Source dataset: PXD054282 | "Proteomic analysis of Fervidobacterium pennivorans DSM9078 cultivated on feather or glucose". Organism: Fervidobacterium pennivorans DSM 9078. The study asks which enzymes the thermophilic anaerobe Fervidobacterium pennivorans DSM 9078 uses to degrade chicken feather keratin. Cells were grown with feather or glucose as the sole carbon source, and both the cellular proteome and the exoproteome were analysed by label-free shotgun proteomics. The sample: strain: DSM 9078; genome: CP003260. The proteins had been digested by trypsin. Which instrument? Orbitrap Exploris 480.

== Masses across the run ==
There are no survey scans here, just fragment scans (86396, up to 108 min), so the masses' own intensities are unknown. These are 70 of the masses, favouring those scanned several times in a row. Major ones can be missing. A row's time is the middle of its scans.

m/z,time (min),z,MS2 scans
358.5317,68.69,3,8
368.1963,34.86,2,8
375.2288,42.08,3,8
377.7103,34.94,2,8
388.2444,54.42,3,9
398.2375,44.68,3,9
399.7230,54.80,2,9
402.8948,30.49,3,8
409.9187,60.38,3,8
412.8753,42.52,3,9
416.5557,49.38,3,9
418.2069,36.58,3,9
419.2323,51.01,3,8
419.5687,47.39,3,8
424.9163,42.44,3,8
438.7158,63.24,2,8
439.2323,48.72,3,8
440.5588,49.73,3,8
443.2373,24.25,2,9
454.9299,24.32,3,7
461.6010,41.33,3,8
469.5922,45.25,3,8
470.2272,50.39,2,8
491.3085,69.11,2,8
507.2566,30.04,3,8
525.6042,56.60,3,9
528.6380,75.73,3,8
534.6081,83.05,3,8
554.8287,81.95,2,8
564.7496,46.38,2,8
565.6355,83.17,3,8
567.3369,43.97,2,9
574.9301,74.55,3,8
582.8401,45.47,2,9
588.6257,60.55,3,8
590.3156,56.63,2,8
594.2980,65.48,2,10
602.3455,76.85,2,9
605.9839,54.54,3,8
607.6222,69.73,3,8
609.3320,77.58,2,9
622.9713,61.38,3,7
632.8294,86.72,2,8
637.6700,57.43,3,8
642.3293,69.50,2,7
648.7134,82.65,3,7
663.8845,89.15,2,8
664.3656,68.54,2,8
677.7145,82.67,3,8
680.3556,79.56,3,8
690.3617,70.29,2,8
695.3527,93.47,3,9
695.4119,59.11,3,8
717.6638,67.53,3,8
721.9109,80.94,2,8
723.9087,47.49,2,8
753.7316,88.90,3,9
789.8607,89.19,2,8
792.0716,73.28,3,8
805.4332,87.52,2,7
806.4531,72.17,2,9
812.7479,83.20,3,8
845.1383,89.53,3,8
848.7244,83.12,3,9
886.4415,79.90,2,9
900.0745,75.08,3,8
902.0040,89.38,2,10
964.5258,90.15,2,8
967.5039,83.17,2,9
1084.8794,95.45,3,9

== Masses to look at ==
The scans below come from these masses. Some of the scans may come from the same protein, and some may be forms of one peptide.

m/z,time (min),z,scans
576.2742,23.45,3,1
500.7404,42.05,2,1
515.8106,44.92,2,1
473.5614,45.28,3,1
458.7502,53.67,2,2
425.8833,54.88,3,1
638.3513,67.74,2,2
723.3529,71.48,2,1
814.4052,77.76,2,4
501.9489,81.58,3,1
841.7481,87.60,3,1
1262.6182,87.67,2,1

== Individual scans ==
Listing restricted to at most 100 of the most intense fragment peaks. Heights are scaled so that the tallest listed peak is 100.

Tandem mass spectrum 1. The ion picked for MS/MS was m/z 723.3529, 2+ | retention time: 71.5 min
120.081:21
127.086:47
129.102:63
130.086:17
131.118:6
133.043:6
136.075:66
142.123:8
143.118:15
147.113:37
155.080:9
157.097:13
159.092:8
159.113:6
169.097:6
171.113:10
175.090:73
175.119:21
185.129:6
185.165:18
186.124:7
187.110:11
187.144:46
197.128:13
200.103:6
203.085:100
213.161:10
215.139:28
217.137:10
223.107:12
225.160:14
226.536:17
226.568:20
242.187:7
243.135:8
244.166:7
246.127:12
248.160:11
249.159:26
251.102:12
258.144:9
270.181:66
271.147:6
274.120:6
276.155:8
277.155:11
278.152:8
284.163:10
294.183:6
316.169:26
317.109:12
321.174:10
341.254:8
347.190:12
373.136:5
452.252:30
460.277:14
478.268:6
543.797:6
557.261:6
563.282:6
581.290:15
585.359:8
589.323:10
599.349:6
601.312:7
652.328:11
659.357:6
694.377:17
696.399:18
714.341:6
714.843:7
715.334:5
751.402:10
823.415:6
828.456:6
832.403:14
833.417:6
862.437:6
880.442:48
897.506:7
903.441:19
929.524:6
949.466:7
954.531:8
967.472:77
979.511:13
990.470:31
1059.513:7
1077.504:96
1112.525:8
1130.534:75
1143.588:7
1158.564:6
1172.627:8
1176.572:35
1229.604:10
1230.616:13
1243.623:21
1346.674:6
Fragment matches:
- y1, 147.113
- y2, 248.160
- y4, 452.252
- y5, 581.290
- y6, 694.377
- y7, 823.415
- y8, 880.442
- y9, 967.472
- y10, 1130.534
- y11, 1243.623
- b2, 203.085
- b3, 316.169
- y1-H2O, 129.102
- y1-NH3, 130.086
- y5-H2O, 563.282
- y8-H2O, 862.437
- y9-H2O, 949.466
- y10-H2O, 1112.525
- y10-NH3++, 557.261
- a2, 175.090
- precursor-H2O++, 714.341
- precursor-NH3++, 714.843
- imm(F), 120.081
- imm(Y), 136.075
Call: AMIYSGELEGFTK
Assignment confidence: confident
Other possibilities: none

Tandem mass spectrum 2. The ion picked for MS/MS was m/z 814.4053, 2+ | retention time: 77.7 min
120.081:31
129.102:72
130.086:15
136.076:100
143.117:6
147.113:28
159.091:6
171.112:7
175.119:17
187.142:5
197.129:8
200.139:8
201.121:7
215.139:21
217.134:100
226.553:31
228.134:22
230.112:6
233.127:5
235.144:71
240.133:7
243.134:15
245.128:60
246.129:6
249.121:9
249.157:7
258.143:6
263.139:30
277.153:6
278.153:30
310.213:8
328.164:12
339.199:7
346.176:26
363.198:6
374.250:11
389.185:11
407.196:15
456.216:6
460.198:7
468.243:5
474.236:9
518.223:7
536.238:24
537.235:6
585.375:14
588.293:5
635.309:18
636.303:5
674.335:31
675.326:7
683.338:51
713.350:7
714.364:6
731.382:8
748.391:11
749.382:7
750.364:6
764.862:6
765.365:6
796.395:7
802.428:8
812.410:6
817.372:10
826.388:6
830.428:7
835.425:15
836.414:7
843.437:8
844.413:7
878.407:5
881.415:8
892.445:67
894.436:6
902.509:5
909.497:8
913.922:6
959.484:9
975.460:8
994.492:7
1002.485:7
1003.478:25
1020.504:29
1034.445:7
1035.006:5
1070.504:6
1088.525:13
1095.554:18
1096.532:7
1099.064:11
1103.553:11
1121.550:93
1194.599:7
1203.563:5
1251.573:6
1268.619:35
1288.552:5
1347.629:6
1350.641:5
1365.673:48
Fragment matches:
- y1, 147.113
- y2, 278.153
- y3, 407.196
- y4, 536.238
- y5, 635.309
- y6, 748.391
- y7, 835.425
- y8, 892.445
- y9, 1020.504
- y10, 1121.550
- y11, 1268.619
- y12, 1365.673
- y12++, 683.338
- b2, 263.139
- y1-H2O, 129.102
- y1-NH3, 130.086
- y3-H2O, 389.185
- y4-H2O, 518.223
- y9-H2O, 1002.485
- y9-NH3, 1003.478
- y12-H2O++, 674.335
- b2-H2O, 245.128
- a2, 235.144
- int. SL, 201.121
- int. TQ, 230.112
- int. GSL-H2O, 240.133
- int. FT, 249.121
- int. GSL, 258.143
- int. PFT-H2O, 328.164
- int. PFT, 346.176
- int. PFTQ, 474.236
- imm(F), 120.081
- imm(Y), 136.076
Call: VYPFTQGSLVEEMK
Assignment confidence: confident
Other possibilities: none

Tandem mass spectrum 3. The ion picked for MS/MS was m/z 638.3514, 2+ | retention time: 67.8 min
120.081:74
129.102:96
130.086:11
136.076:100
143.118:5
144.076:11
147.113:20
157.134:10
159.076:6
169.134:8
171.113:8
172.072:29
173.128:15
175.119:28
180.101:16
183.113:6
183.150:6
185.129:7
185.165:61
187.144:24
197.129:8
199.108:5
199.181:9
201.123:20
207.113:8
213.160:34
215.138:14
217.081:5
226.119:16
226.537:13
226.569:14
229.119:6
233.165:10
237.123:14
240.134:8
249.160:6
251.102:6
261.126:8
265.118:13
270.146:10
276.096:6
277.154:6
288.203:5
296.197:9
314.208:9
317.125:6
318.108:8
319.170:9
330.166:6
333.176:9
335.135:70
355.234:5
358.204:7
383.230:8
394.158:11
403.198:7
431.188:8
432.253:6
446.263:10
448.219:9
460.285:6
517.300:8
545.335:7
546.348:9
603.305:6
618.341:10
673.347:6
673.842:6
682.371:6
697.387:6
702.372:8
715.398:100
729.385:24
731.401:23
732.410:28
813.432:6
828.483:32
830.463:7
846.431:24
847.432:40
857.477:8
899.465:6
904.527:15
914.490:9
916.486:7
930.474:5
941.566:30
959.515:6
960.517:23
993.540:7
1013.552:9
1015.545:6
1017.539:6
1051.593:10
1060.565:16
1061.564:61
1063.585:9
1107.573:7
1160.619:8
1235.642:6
Fragment matches:
- y1, 147.113
- y3, 333.176
- y4, 446.263
- y5, 517.300
- y6, 618.341
- y7, 715.398
- y7++, 358.204
- y8, 828.483
- y9, 941.566
- b2, 172.072
- b3, 335.135
- b4, 448.219
- y1-H2O, 129.102
- y1-NH3, 130.086
- y7-H2O, 697.387
- b3-H2O, 317.125
- b3-NH3, 318.108
- b4-NH3, 431.188
- a2, 144.076
- int. PTA, 270.146
- int. LPTA, 383.230
- imm(Y), 136.076
Call: NGYLLPTALGEK
Assignment confidence: confident
Other possibilities: none
Further peaks fit a co-eluting peptide: IVTLDGELISGR (2+, m/z 636.86): y1 175.119, b2 213.160, b3 314.208, y3 319.170, y4 432.253, y7 731.401, y8 846.431, y9 959.515, y10 1060.565

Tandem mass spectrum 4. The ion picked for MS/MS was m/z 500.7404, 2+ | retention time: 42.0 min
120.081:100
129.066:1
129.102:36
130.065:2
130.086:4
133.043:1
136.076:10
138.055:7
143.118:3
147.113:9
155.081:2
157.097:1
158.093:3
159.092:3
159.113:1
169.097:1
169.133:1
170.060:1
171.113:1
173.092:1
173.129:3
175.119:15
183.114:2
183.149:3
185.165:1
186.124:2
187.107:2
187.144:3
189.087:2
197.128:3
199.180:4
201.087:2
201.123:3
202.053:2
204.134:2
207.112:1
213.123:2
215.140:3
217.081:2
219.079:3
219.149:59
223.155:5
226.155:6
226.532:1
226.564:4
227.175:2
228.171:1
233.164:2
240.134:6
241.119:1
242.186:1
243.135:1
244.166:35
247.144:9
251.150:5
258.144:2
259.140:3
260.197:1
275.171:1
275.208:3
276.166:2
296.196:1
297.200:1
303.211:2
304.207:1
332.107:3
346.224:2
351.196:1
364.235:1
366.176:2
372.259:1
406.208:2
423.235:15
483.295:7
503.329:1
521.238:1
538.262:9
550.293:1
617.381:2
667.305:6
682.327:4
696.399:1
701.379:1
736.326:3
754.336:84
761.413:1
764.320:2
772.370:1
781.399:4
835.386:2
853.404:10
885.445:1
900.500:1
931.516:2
Fragment matches:
- y1, 175.119
- y2, 276.166
- y3, 423.235
- y4, 538.262
- y5, 667.305
- y6, 754.336
- y7, 853.404
- b2, 247.144
- y1-NH3, 158.093
- y2-NH3, 259.140
- y3-NH3, 406.208
- y4-NH3, 521.238
- y6-H2O, 736.326
- y7-H2O, 835.386
- a2, 219.149
- int. VS-CO, 159.113
- int. VS-H2O, 169.097
- int. VS, 187.107
- int. SE-CO, 189.087
- int. SE, 217.081
- int. SED, 332.107
- imm(F), 120.081
Call: FVSEDFTR
Assignment confidence: confident
Other possibilities: none

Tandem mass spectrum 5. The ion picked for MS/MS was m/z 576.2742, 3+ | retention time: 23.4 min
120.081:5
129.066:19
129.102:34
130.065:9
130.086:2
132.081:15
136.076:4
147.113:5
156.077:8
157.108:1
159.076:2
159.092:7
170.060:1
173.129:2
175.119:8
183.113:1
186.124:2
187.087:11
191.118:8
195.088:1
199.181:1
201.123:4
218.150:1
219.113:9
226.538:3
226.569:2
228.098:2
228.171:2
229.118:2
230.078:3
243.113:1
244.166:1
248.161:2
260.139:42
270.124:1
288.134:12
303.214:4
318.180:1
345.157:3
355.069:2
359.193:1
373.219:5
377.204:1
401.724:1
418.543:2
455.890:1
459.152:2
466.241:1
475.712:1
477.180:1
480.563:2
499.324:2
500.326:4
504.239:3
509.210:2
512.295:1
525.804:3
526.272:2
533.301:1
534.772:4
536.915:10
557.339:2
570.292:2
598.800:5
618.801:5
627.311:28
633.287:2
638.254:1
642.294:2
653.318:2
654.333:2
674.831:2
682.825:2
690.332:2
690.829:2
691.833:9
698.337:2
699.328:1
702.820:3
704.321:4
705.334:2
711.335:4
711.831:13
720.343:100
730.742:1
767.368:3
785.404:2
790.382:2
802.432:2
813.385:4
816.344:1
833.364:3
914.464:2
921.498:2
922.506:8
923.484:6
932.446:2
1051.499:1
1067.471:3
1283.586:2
Fragment matches:
- y1, 175.119
- y3, 373.219
- y6, 802.432
- y6++, 401.724
- y7++, 466.241
- y8++, 534.772
- y9++, 570.292
- y10++, 598.800
- y11++, 627.311
- y12++, 691.833
- y13++, 720.343
- y13+++, 480.563
- y14++, 813.385
- b2, 288.134
- b3, 345.157
- y1-H2O, 157.108
- y4-NH3, 512.295
- y6-NH3, 785.404
- y8-NH3, 1051.499
- y11-NH3++, 618.801
- y12-H2O++, 682.825
- y13-H2O++, 711.335
- y13-NH3++, 711.831
- b2-H2O, 270.124
- a2, 260.139
- int. GA, 129.066
- imm(W), 159.092
Call: TWGEGGAHEC[Carbamidomethyl]IRPTR
Assignment confidence: confident
Other possibilities: none
Further peaks fit a co-eluting peptide: AFVEAEGGKNE (2+, m/z 575.77): b2 219.113, b3 318.180, y5 504.239, y6 633.287, b7 704.321, y8 833.364

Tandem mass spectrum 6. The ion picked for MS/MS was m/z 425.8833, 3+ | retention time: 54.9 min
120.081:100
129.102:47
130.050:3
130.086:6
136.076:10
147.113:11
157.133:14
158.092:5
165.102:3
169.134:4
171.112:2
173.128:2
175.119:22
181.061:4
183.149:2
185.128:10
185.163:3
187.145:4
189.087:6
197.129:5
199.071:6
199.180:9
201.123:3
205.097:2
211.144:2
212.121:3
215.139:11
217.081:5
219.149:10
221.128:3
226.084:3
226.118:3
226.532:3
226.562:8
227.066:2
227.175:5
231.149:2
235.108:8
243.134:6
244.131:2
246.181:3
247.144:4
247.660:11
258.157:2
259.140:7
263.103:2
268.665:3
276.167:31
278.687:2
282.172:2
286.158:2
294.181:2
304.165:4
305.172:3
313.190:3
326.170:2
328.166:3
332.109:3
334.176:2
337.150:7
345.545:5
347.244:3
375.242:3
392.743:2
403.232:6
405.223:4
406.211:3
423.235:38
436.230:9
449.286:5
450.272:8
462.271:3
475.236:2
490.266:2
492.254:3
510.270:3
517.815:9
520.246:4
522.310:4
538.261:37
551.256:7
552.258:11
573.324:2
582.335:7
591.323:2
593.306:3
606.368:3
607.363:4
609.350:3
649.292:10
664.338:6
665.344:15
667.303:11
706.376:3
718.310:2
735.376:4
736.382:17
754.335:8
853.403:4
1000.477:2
Compared with scan 4, this peptide measures about 275.16 Da heavier. The peaks in common include scan 4's y1, y4, y5 and y6. Shifted by that mass: that scan's b2 to 522.310 (b4 here).
Fragment matches:
- y1, 175.119
- y4, 538.261
- y5, 667.303
- y6, 754.335
- b2, 276.167
- b3, 423.235
- b3++, 212.121
- b4, 522.310
- b5, 609.350
- b5++, 305.172
- b7, 853.403
- b8, 1000.477
- b9++, 551.256
- y1-NH3, 158.092
- y4-H2O, 520.246
- y5-H2O, 649.292
- b2-H2O, 258.157
- b2-NH3, 259.140
- b3-H2O, 405.223
- b3-NH3, 406.211
- b5-H2O, 591.323
- int. SE-CO, 189.087
- int. SE-H2O, 199.071
- int. SE, 217.081
- int. FV-CO, 219.149
- int. DF-CO, 235.108
- int. FV, 247.144
- int. DF, 263.103
- int. SED, 332.109
- int. FVS, 334.176
- int. KFVS, 462.271
- imm(F), 120.081
Call: FKFVSEDFTR
Assignment confidence: confident
Other possibilities: none

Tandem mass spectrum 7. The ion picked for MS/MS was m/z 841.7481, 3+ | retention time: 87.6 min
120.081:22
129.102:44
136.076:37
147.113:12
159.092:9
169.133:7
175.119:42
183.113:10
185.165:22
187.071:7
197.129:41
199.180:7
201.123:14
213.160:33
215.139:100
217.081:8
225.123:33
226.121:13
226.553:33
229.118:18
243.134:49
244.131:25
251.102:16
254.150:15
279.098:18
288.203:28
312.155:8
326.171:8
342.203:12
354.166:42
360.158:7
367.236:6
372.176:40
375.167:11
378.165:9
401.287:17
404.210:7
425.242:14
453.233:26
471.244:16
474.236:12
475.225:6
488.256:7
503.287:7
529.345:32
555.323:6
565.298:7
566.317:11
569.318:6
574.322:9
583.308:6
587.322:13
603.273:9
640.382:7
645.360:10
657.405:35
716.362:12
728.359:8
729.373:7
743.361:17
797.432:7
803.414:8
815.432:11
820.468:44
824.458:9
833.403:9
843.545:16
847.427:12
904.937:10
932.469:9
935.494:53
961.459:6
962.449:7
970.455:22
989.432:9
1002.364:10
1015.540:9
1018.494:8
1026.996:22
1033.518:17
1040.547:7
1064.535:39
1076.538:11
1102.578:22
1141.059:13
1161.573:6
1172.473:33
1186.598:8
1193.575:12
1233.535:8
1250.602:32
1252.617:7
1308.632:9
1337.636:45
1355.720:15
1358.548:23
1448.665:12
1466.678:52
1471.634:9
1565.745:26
Fragment matches:
- y1, 175.119
- y2, 288.203
- y3, 401.287
- y4, 529.345
- y5, 657.405
- y6, 820.468
- y7, 935.494
- y8, 1064.535
- y9, 1193.575
- y10, 1250.602
- y11, 1337.636
- y12, 1466.678
- y13, 1565.745
- y14++, 847.427
- y15++, 904.937
- y16++, 970.455
- y17++, 1026.996
- y18++, 1076.538
- y19++, 1141.059
- b2, 243.134
- b3, 372.176
- b4, 471.244
- b10, 1186.598
- y5-NH3, 640.382
- y12-H2O, 1448.665
- y16-H2O++, 961.459
- y17-NH3++, 1018.494
- b2-H2O, 225.123
- b3-H2O, 354.166
- b4-H2O, 453.233
- b5-H2O, 566.317
- b17-NH3++, 989.432
- a2, 215.139
- int. VL-CO, 185.165
- int. GE, 187.071
- int. EV-CO, 201.123
- int. VL, 213.160
- int. ES, 217.081
- int. EV, 229.118
- int. DK, 244.131
- int. DY-CO, 251.102
- int. DY, 279.098
- int. LEV, 342.203
- int. LMD, 360.158
- int. MDK, 375.167
- int. MDKV, 474.236
- int. LMDK, 488.256
- imm(Y), 136.076
Call: ELEVLMDKVESGEEDYQQILR
Assignment confidence: confident
Other possibilities: none

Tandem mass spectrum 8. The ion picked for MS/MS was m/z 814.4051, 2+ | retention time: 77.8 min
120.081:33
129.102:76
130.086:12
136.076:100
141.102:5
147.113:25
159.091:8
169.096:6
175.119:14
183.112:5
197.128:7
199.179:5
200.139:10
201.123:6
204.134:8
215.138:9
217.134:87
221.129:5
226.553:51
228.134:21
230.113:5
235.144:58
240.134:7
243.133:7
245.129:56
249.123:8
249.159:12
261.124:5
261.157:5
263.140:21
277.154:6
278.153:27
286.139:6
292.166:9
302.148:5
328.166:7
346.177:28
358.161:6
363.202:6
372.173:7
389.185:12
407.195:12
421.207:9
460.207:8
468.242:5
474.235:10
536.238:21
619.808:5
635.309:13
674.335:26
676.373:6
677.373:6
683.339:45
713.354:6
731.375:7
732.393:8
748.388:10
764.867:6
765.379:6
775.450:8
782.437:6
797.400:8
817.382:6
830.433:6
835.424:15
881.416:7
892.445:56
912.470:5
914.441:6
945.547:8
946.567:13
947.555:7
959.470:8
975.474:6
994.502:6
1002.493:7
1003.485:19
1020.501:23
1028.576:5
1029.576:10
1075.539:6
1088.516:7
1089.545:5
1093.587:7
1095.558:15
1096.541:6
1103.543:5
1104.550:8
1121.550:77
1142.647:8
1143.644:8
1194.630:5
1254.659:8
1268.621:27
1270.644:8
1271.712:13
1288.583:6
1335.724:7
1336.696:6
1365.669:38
Same precursor as scan 2 and at about the same time. Recurring here: that scan's y6, y7, y8, y9, y10, y11, y12 and y12++.
Fragment matches:
- y1, 147.113
- y2, 278.153
- y3, 407.195
- y4, 536.238
- y5, 635.309
- y6, 748.388
- y7, 835.424
- y8, 892.445
- y9, 1020.501
- y10, 1121.550
- y11, 1268.621
- y12, 1365.669
- y12++, 683.339
- y13++, 764.867
- b2, 263.140
- y1-H2O, 129.102
- y1-NH3, 130.086
- y2-NH3, 261.124
- y3-H2O, 389.185
- y9-H2O, 1002.493
- y9-NH3, 1003.485
- y10-H2O, 1103.543
- y12-H2O++, 674.335
- b2-H2O, 245.129
- b10-NH3, 1075.539
- a2, 235.144
- int. SL-H2O, 183.112
- int. SL, 201.123
- int. FT-CO, 221.129
- int. TQ, 230.113
- int. FT, 249.123
- int. PFT-H2O, 328.166
- int. PFT, 346.177
- int. VEE, 358.161
- int. PFTQ, 474.235
- imm(F), 120.081
- imm(Y), 136.076
Call: VYPFTQGSLVEEMK
Assignment confidence: confident
Other possibilities: none

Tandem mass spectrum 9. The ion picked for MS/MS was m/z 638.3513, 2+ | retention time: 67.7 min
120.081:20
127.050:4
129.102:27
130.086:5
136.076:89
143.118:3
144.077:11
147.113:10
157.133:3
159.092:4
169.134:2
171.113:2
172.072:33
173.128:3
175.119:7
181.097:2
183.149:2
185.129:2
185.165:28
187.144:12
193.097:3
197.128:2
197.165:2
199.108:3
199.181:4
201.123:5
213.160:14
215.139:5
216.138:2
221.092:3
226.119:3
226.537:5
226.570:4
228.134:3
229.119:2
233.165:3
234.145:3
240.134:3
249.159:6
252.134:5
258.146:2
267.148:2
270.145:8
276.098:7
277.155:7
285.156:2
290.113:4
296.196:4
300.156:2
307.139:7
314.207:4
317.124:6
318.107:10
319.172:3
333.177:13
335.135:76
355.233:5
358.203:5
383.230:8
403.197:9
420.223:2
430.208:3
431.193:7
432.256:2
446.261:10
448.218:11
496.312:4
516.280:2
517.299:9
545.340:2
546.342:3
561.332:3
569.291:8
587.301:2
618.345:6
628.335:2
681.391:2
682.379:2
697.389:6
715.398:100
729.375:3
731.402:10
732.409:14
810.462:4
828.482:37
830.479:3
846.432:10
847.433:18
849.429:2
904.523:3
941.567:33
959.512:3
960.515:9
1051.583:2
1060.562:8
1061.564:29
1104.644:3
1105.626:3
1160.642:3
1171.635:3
Same precursor as scan 3 and at about the same time. Shared peaks include scan 3's y3, y4, y5, y6, y7, y7++, y8 and y9.
Fragment matches:
- y1, 147.113
- y3, 333.177
- y4, 446.261
- y5, 517.299
- y6, 618.345
- y7, 715.398
- y7++, 358.203
- y8, 828.482
- y9, 941.567
- b2, 172.072
- b3, 335.135
- b4, 448.218
- y1-H2O, 129.102
- y1-NH3, 130.086
- y2-H2O, 258.146
- y7-H2O, 697.389
- b3-H2O, 317.124
- b3-NH3, 318.107
- b4-H2O, 430.208
- b4-NH3, 431.193
- a2, 144.077
- a3, 307.139
- a4, 420.223
- int. LG-CO, 143.118
- int. AL-CO, 157.133
- int. LG, 171.113
- int. PT-H2O, 181.097
- int. AL, 185.129
- int. GY-CO, 193.097
- int. PT, 199.108
- int. GY, 221.092
- int. YL-CO, 249.159
- int. PTA-H2O, 252.134
- int. PTA, 270.145
- int. YL, 277.155
- int. LGE, 300.156
- int. LPTA, 383.230
- int. PTALGE, 569.291
- imm(Y), 136.076
Call: NGYLLPTALGEK
Assignment confidence: confident
Other possibilities: none
Further peaks fit a co-eluting peptide: IVTLDGELISGR (2+, m/z 636.86): y1 175.119, b2 213.160, b3 314.207, y3 319.172, y4 432.256, y5 545.340, y7 731.402, y8 846.432, y9 959.512, y10 1060.562

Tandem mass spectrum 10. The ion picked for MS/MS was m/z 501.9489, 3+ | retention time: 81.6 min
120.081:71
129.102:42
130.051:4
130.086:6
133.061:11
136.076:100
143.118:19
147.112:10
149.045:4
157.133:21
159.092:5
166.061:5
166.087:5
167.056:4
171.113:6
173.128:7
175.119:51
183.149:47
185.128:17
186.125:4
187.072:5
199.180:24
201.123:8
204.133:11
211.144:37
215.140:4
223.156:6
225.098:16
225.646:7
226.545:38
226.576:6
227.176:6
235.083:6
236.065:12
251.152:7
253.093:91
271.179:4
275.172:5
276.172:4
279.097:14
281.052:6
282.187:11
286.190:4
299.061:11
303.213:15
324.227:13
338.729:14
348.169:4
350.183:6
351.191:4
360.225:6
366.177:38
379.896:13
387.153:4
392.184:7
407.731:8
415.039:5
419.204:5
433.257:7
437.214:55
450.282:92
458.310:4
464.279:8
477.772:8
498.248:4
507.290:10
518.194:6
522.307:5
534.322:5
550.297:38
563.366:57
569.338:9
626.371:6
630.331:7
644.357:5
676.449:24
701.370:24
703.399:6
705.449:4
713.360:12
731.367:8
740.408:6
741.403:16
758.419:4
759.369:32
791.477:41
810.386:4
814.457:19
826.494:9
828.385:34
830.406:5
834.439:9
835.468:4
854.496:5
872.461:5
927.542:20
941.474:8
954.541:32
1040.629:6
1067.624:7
Fragment matches:
- y1, 175.119
- y2, 303.213
- y3, 450.282
- y3++, 225.646
- y4, 563.366
- y4++, 282.187
- y5, 676.449
- y5++, 338.729
- y6, 791.477
- y7, 954.541
- y7++, 477.772
- y8, 1067.624
- y10++, 626.371
- b2, 253.093
- b3, 366.177
- b4, 437.214
- b5, 550.297
- b6, 713.360
- b7, 828.385
- b8, 941.474
- y2-NH3, 286.190
- y3-NH3, 433.257
- b2-H2O, 235.083
- b3-H2O, 348.169
- b4-H2O, 419.204
- a2, 225.098
- int. IA-CO, 157.133
- int. IA, 185.128
- int. LI-CO, 199.180
- int. HI-CO, 223.156
- int. LI, 227.176
- int. HI, 251.152
- int. FK, 276.172
- int. YD, 279.097
- int. IYD, 392.184
- imm(F), 120.081
- imm(Y), 136.076
Call: DHIAIYDLIFKR
Assignment confidence: confident
Other possibilities: none

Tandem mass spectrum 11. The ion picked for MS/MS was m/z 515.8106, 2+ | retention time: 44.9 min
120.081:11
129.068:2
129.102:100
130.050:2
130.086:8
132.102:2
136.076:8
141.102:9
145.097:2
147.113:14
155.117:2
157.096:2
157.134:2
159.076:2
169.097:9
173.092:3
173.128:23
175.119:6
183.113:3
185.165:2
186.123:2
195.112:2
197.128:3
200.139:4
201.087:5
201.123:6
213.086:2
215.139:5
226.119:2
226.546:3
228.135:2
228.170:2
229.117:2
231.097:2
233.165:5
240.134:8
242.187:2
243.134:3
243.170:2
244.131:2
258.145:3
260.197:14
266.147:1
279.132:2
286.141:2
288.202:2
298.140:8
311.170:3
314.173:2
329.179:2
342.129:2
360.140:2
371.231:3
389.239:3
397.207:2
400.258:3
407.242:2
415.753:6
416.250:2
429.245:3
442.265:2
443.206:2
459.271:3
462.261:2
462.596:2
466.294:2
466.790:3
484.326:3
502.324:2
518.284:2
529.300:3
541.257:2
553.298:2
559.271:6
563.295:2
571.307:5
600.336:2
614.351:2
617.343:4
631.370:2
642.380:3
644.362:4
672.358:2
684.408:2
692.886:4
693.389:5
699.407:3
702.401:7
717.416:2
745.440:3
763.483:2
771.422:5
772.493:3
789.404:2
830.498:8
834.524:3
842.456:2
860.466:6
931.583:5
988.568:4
Fragment matches:
- y1, 132.102
- y2, 260.197
- y3, 389.239
- y4, 502.324
- y5, 631.370
- y6, 702.401
- y7, 830.498
- y7++, 415.753
- b2, 201.123
- b4, 400.258
- b5, 529.300
- b6, 642.380
- b7, 771.422
- y2-H2O, 242.187
- y2-NH3, 243.170
- y3-H2O, 371.231
- y7-NH3++, 407.242
- b2-H2O, 183.113
- a2, 173.128
- int. AEL, 314.173
- int. LKAE, 442.265
Call: SLKAELEKI
Assignment confidence: confident
Other possibilities: none

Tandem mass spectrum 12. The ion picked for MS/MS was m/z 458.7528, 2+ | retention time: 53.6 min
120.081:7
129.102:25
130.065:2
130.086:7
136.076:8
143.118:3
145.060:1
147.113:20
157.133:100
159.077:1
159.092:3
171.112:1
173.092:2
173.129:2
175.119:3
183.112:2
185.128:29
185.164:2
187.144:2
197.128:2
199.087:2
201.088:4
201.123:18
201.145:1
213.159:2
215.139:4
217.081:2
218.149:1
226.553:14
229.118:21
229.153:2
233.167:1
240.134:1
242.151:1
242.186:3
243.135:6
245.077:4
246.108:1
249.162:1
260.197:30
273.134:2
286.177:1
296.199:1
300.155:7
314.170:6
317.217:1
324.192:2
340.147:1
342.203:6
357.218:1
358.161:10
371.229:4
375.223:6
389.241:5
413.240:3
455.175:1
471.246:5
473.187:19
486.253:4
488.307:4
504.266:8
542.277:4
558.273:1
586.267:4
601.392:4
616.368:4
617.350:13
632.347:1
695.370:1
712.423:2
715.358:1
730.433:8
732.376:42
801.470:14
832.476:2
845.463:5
Fragment matches:
- y1, 147.113
- y2, 260.197
- y3, 375.223
- y4, 504.266
- y5, 617.350
- y6, 732.376
- y7, 845.463
- b2, 185.128
- b3, 300.155
- b4, 413.240
- b5, 542.277
- y1-H2O, 129.102
- y1-NH3, 130.086
- y2-H2O, 242.186
- y4-H2O, 486.253
- a2, 157.133
- int. LD-CO, 201.123
- int. IE-CO, 215.139
- int. ED-CO, 217.081
- int. LD, 229.118
- int. IE, 243.135
- int. ED, 245.077
- int. DIE-H2O, 340.147
- int. LDI, 342.203
- int. DIE, 358.161
- int. LDIE, 471.246
- int. DIED, 473.187
Call: ALDIEDIK
Assignment confidence: confident
Other possibilities: none

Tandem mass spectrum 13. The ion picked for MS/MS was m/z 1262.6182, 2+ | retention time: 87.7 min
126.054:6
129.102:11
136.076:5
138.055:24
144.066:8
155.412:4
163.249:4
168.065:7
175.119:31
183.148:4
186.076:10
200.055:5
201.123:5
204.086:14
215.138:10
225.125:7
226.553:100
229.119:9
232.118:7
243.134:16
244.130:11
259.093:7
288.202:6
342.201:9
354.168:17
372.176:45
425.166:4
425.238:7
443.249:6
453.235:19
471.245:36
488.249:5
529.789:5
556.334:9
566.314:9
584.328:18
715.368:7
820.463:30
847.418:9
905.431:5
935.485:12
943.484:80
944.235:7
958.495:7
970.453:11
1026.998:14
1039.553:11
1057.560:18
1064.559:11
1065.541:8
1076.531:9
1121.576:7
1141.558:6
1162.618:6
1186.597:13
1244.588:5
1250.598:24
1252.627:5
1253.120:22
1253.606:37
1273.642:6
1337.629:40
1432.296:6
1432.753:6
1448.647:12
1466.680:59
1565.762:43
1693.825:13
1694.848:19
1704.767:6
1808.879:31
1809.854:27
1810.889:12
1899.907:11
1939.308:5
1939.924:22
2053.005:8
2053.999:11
Fragment matches:
- y1, 175.119
- y2, 288.202
- y6, 820.463
- y7, 935.485
- y10, 1250.598
- y11, 1337.629
- y12, 1466.680
- y13, 1565.762
- y14, 1693.825
- y14++, 847.418
- y15, 1808.879
- y16, 1939.924
- y16++, 970.453
- y17, 2053.005
- y17++, 1026.998
- y18++, 1076.531
- b2, 243.134
- b3, 372.176
- b4, 471.245
- b5, 584.328
- b6, 715.368
- b8, 958.495
- b9, 1057.560
- b10, 1186.597
- b11, 1273.642
- y12-H2O, 1448.647
- b2-H2O, 225.125
- b3-H2O, 354.168
- b4-H2O, 453.235
- b5-H2O, 566.314
- b9-H2O, 1039.553
- a2, 215.138
- a4, 443.249
- a5, 556.334
- precursor-H2O++, 1253.120
- precursor-NH3++, 1253.606
- int. EV-CO, 201.123
- int. EV, 229.119
- int. DK, 244.130
- int. EE, 259.093
- int. LEV, 342.201
- imm(Y), 136.076
- y17 13C, 2053.999
Call: ELEVLMDKVESGEEDYQQILR picked at isotope +1
Assignment confidence: confident
Other possibilities: none

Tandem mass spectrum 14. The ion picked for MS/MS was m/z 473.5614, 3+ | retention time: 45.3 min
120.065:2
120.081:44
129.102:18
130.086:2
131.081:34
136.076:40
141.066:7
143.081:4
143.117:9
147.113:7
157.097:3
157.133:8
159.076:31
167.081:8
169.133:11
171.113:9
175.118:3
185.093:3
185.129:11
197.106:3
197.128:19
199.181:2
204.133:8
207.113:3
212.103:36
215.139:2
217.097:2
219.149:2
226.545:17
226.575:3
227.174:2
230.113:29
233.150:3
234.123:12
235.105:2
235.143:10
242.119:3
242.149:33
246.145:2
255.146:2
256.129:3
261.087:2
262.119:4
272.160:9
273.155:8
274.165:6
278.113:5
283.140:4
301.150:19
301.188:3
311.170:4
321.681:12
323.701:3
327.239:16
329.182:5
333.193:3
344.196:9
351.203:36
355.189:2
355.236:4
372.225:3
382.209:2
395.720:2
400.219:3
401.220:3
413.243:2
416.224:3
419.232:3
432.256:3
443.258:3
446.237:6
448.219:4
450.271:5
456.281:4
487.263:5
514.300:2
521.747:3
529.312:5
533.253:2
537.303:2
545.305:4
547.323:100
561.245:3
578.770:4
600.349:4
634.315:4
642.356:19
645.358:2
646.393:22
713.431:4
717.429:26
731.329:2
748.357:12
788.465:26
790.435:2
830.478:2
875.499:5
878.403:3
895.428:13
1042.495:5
Fragment matches:
- y1, 147.113
- y3, 432.256
- y5, 634.315
- y6, 748.357
- y7, 895.428
- y7++, 448.219
- y8, 1042.495
- y8++, 521.747
- y9++, 578.770
- y1-H2O, 129.102
- y1-NH3, 130.086
- y6-NH3, 731.329
- y7-NH3, 878.403
- a2, 235.143
- imm(F), 120.081
- imm(Y), 136.076
Call: VYNFFNSDREK
Assignment confidence: confident
Other possibilities: none
Further peaks fit a co-eluting peptide: ASAAVPVFGK (2+, m/z 473.77): b2 159.076, y2 204.133, b3 230.113, b4 301.150, y3 351.203, b5 400.219, y4 450.271, y5 547.323, y6 646.393, y7 717.429, y8 788.465, y9 875.499

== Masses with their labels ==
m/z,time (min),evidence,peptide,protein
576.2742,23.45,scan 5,TWGEGGAHEC[Carbamidomethyl]IRPTR,rgy
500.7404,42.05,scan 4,FVSEDFTR,rgy
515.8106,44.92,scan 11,SLKAELEKI,rgy
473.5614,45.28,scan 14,VYNFFNSDREK,rgy
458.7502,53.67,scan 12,ALDIEDIK,rgy
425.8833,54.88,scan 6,FKFVSEDFTR,rgy
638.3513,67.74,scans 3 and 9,NGYLLPTALGEK,rgy
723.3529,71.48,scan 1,AMIYSGELEGFTK,rgy
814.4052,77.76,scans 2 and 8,VYPFTQGSLVEEMK,rgy
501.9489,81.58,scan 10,DHIAIYDLIFKR,rgy
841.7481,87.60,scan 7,ELEVLMDKVESGEEDYQQILR,rgy
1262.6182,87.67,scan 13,ELEVLMDKVESGEEDYQQILR picked at isotope +1,rgy

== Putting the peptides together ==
- Scans 1, 2, 3, 4, 5, 6, 7, 8, 9, 10, 11, 12, 13 and 14: 11 peptides of Reverse gyrase (rgy, H9UDK4). These scans cover residues 929-976, 1044-1057 and 1084-1146 of its 1146 residues.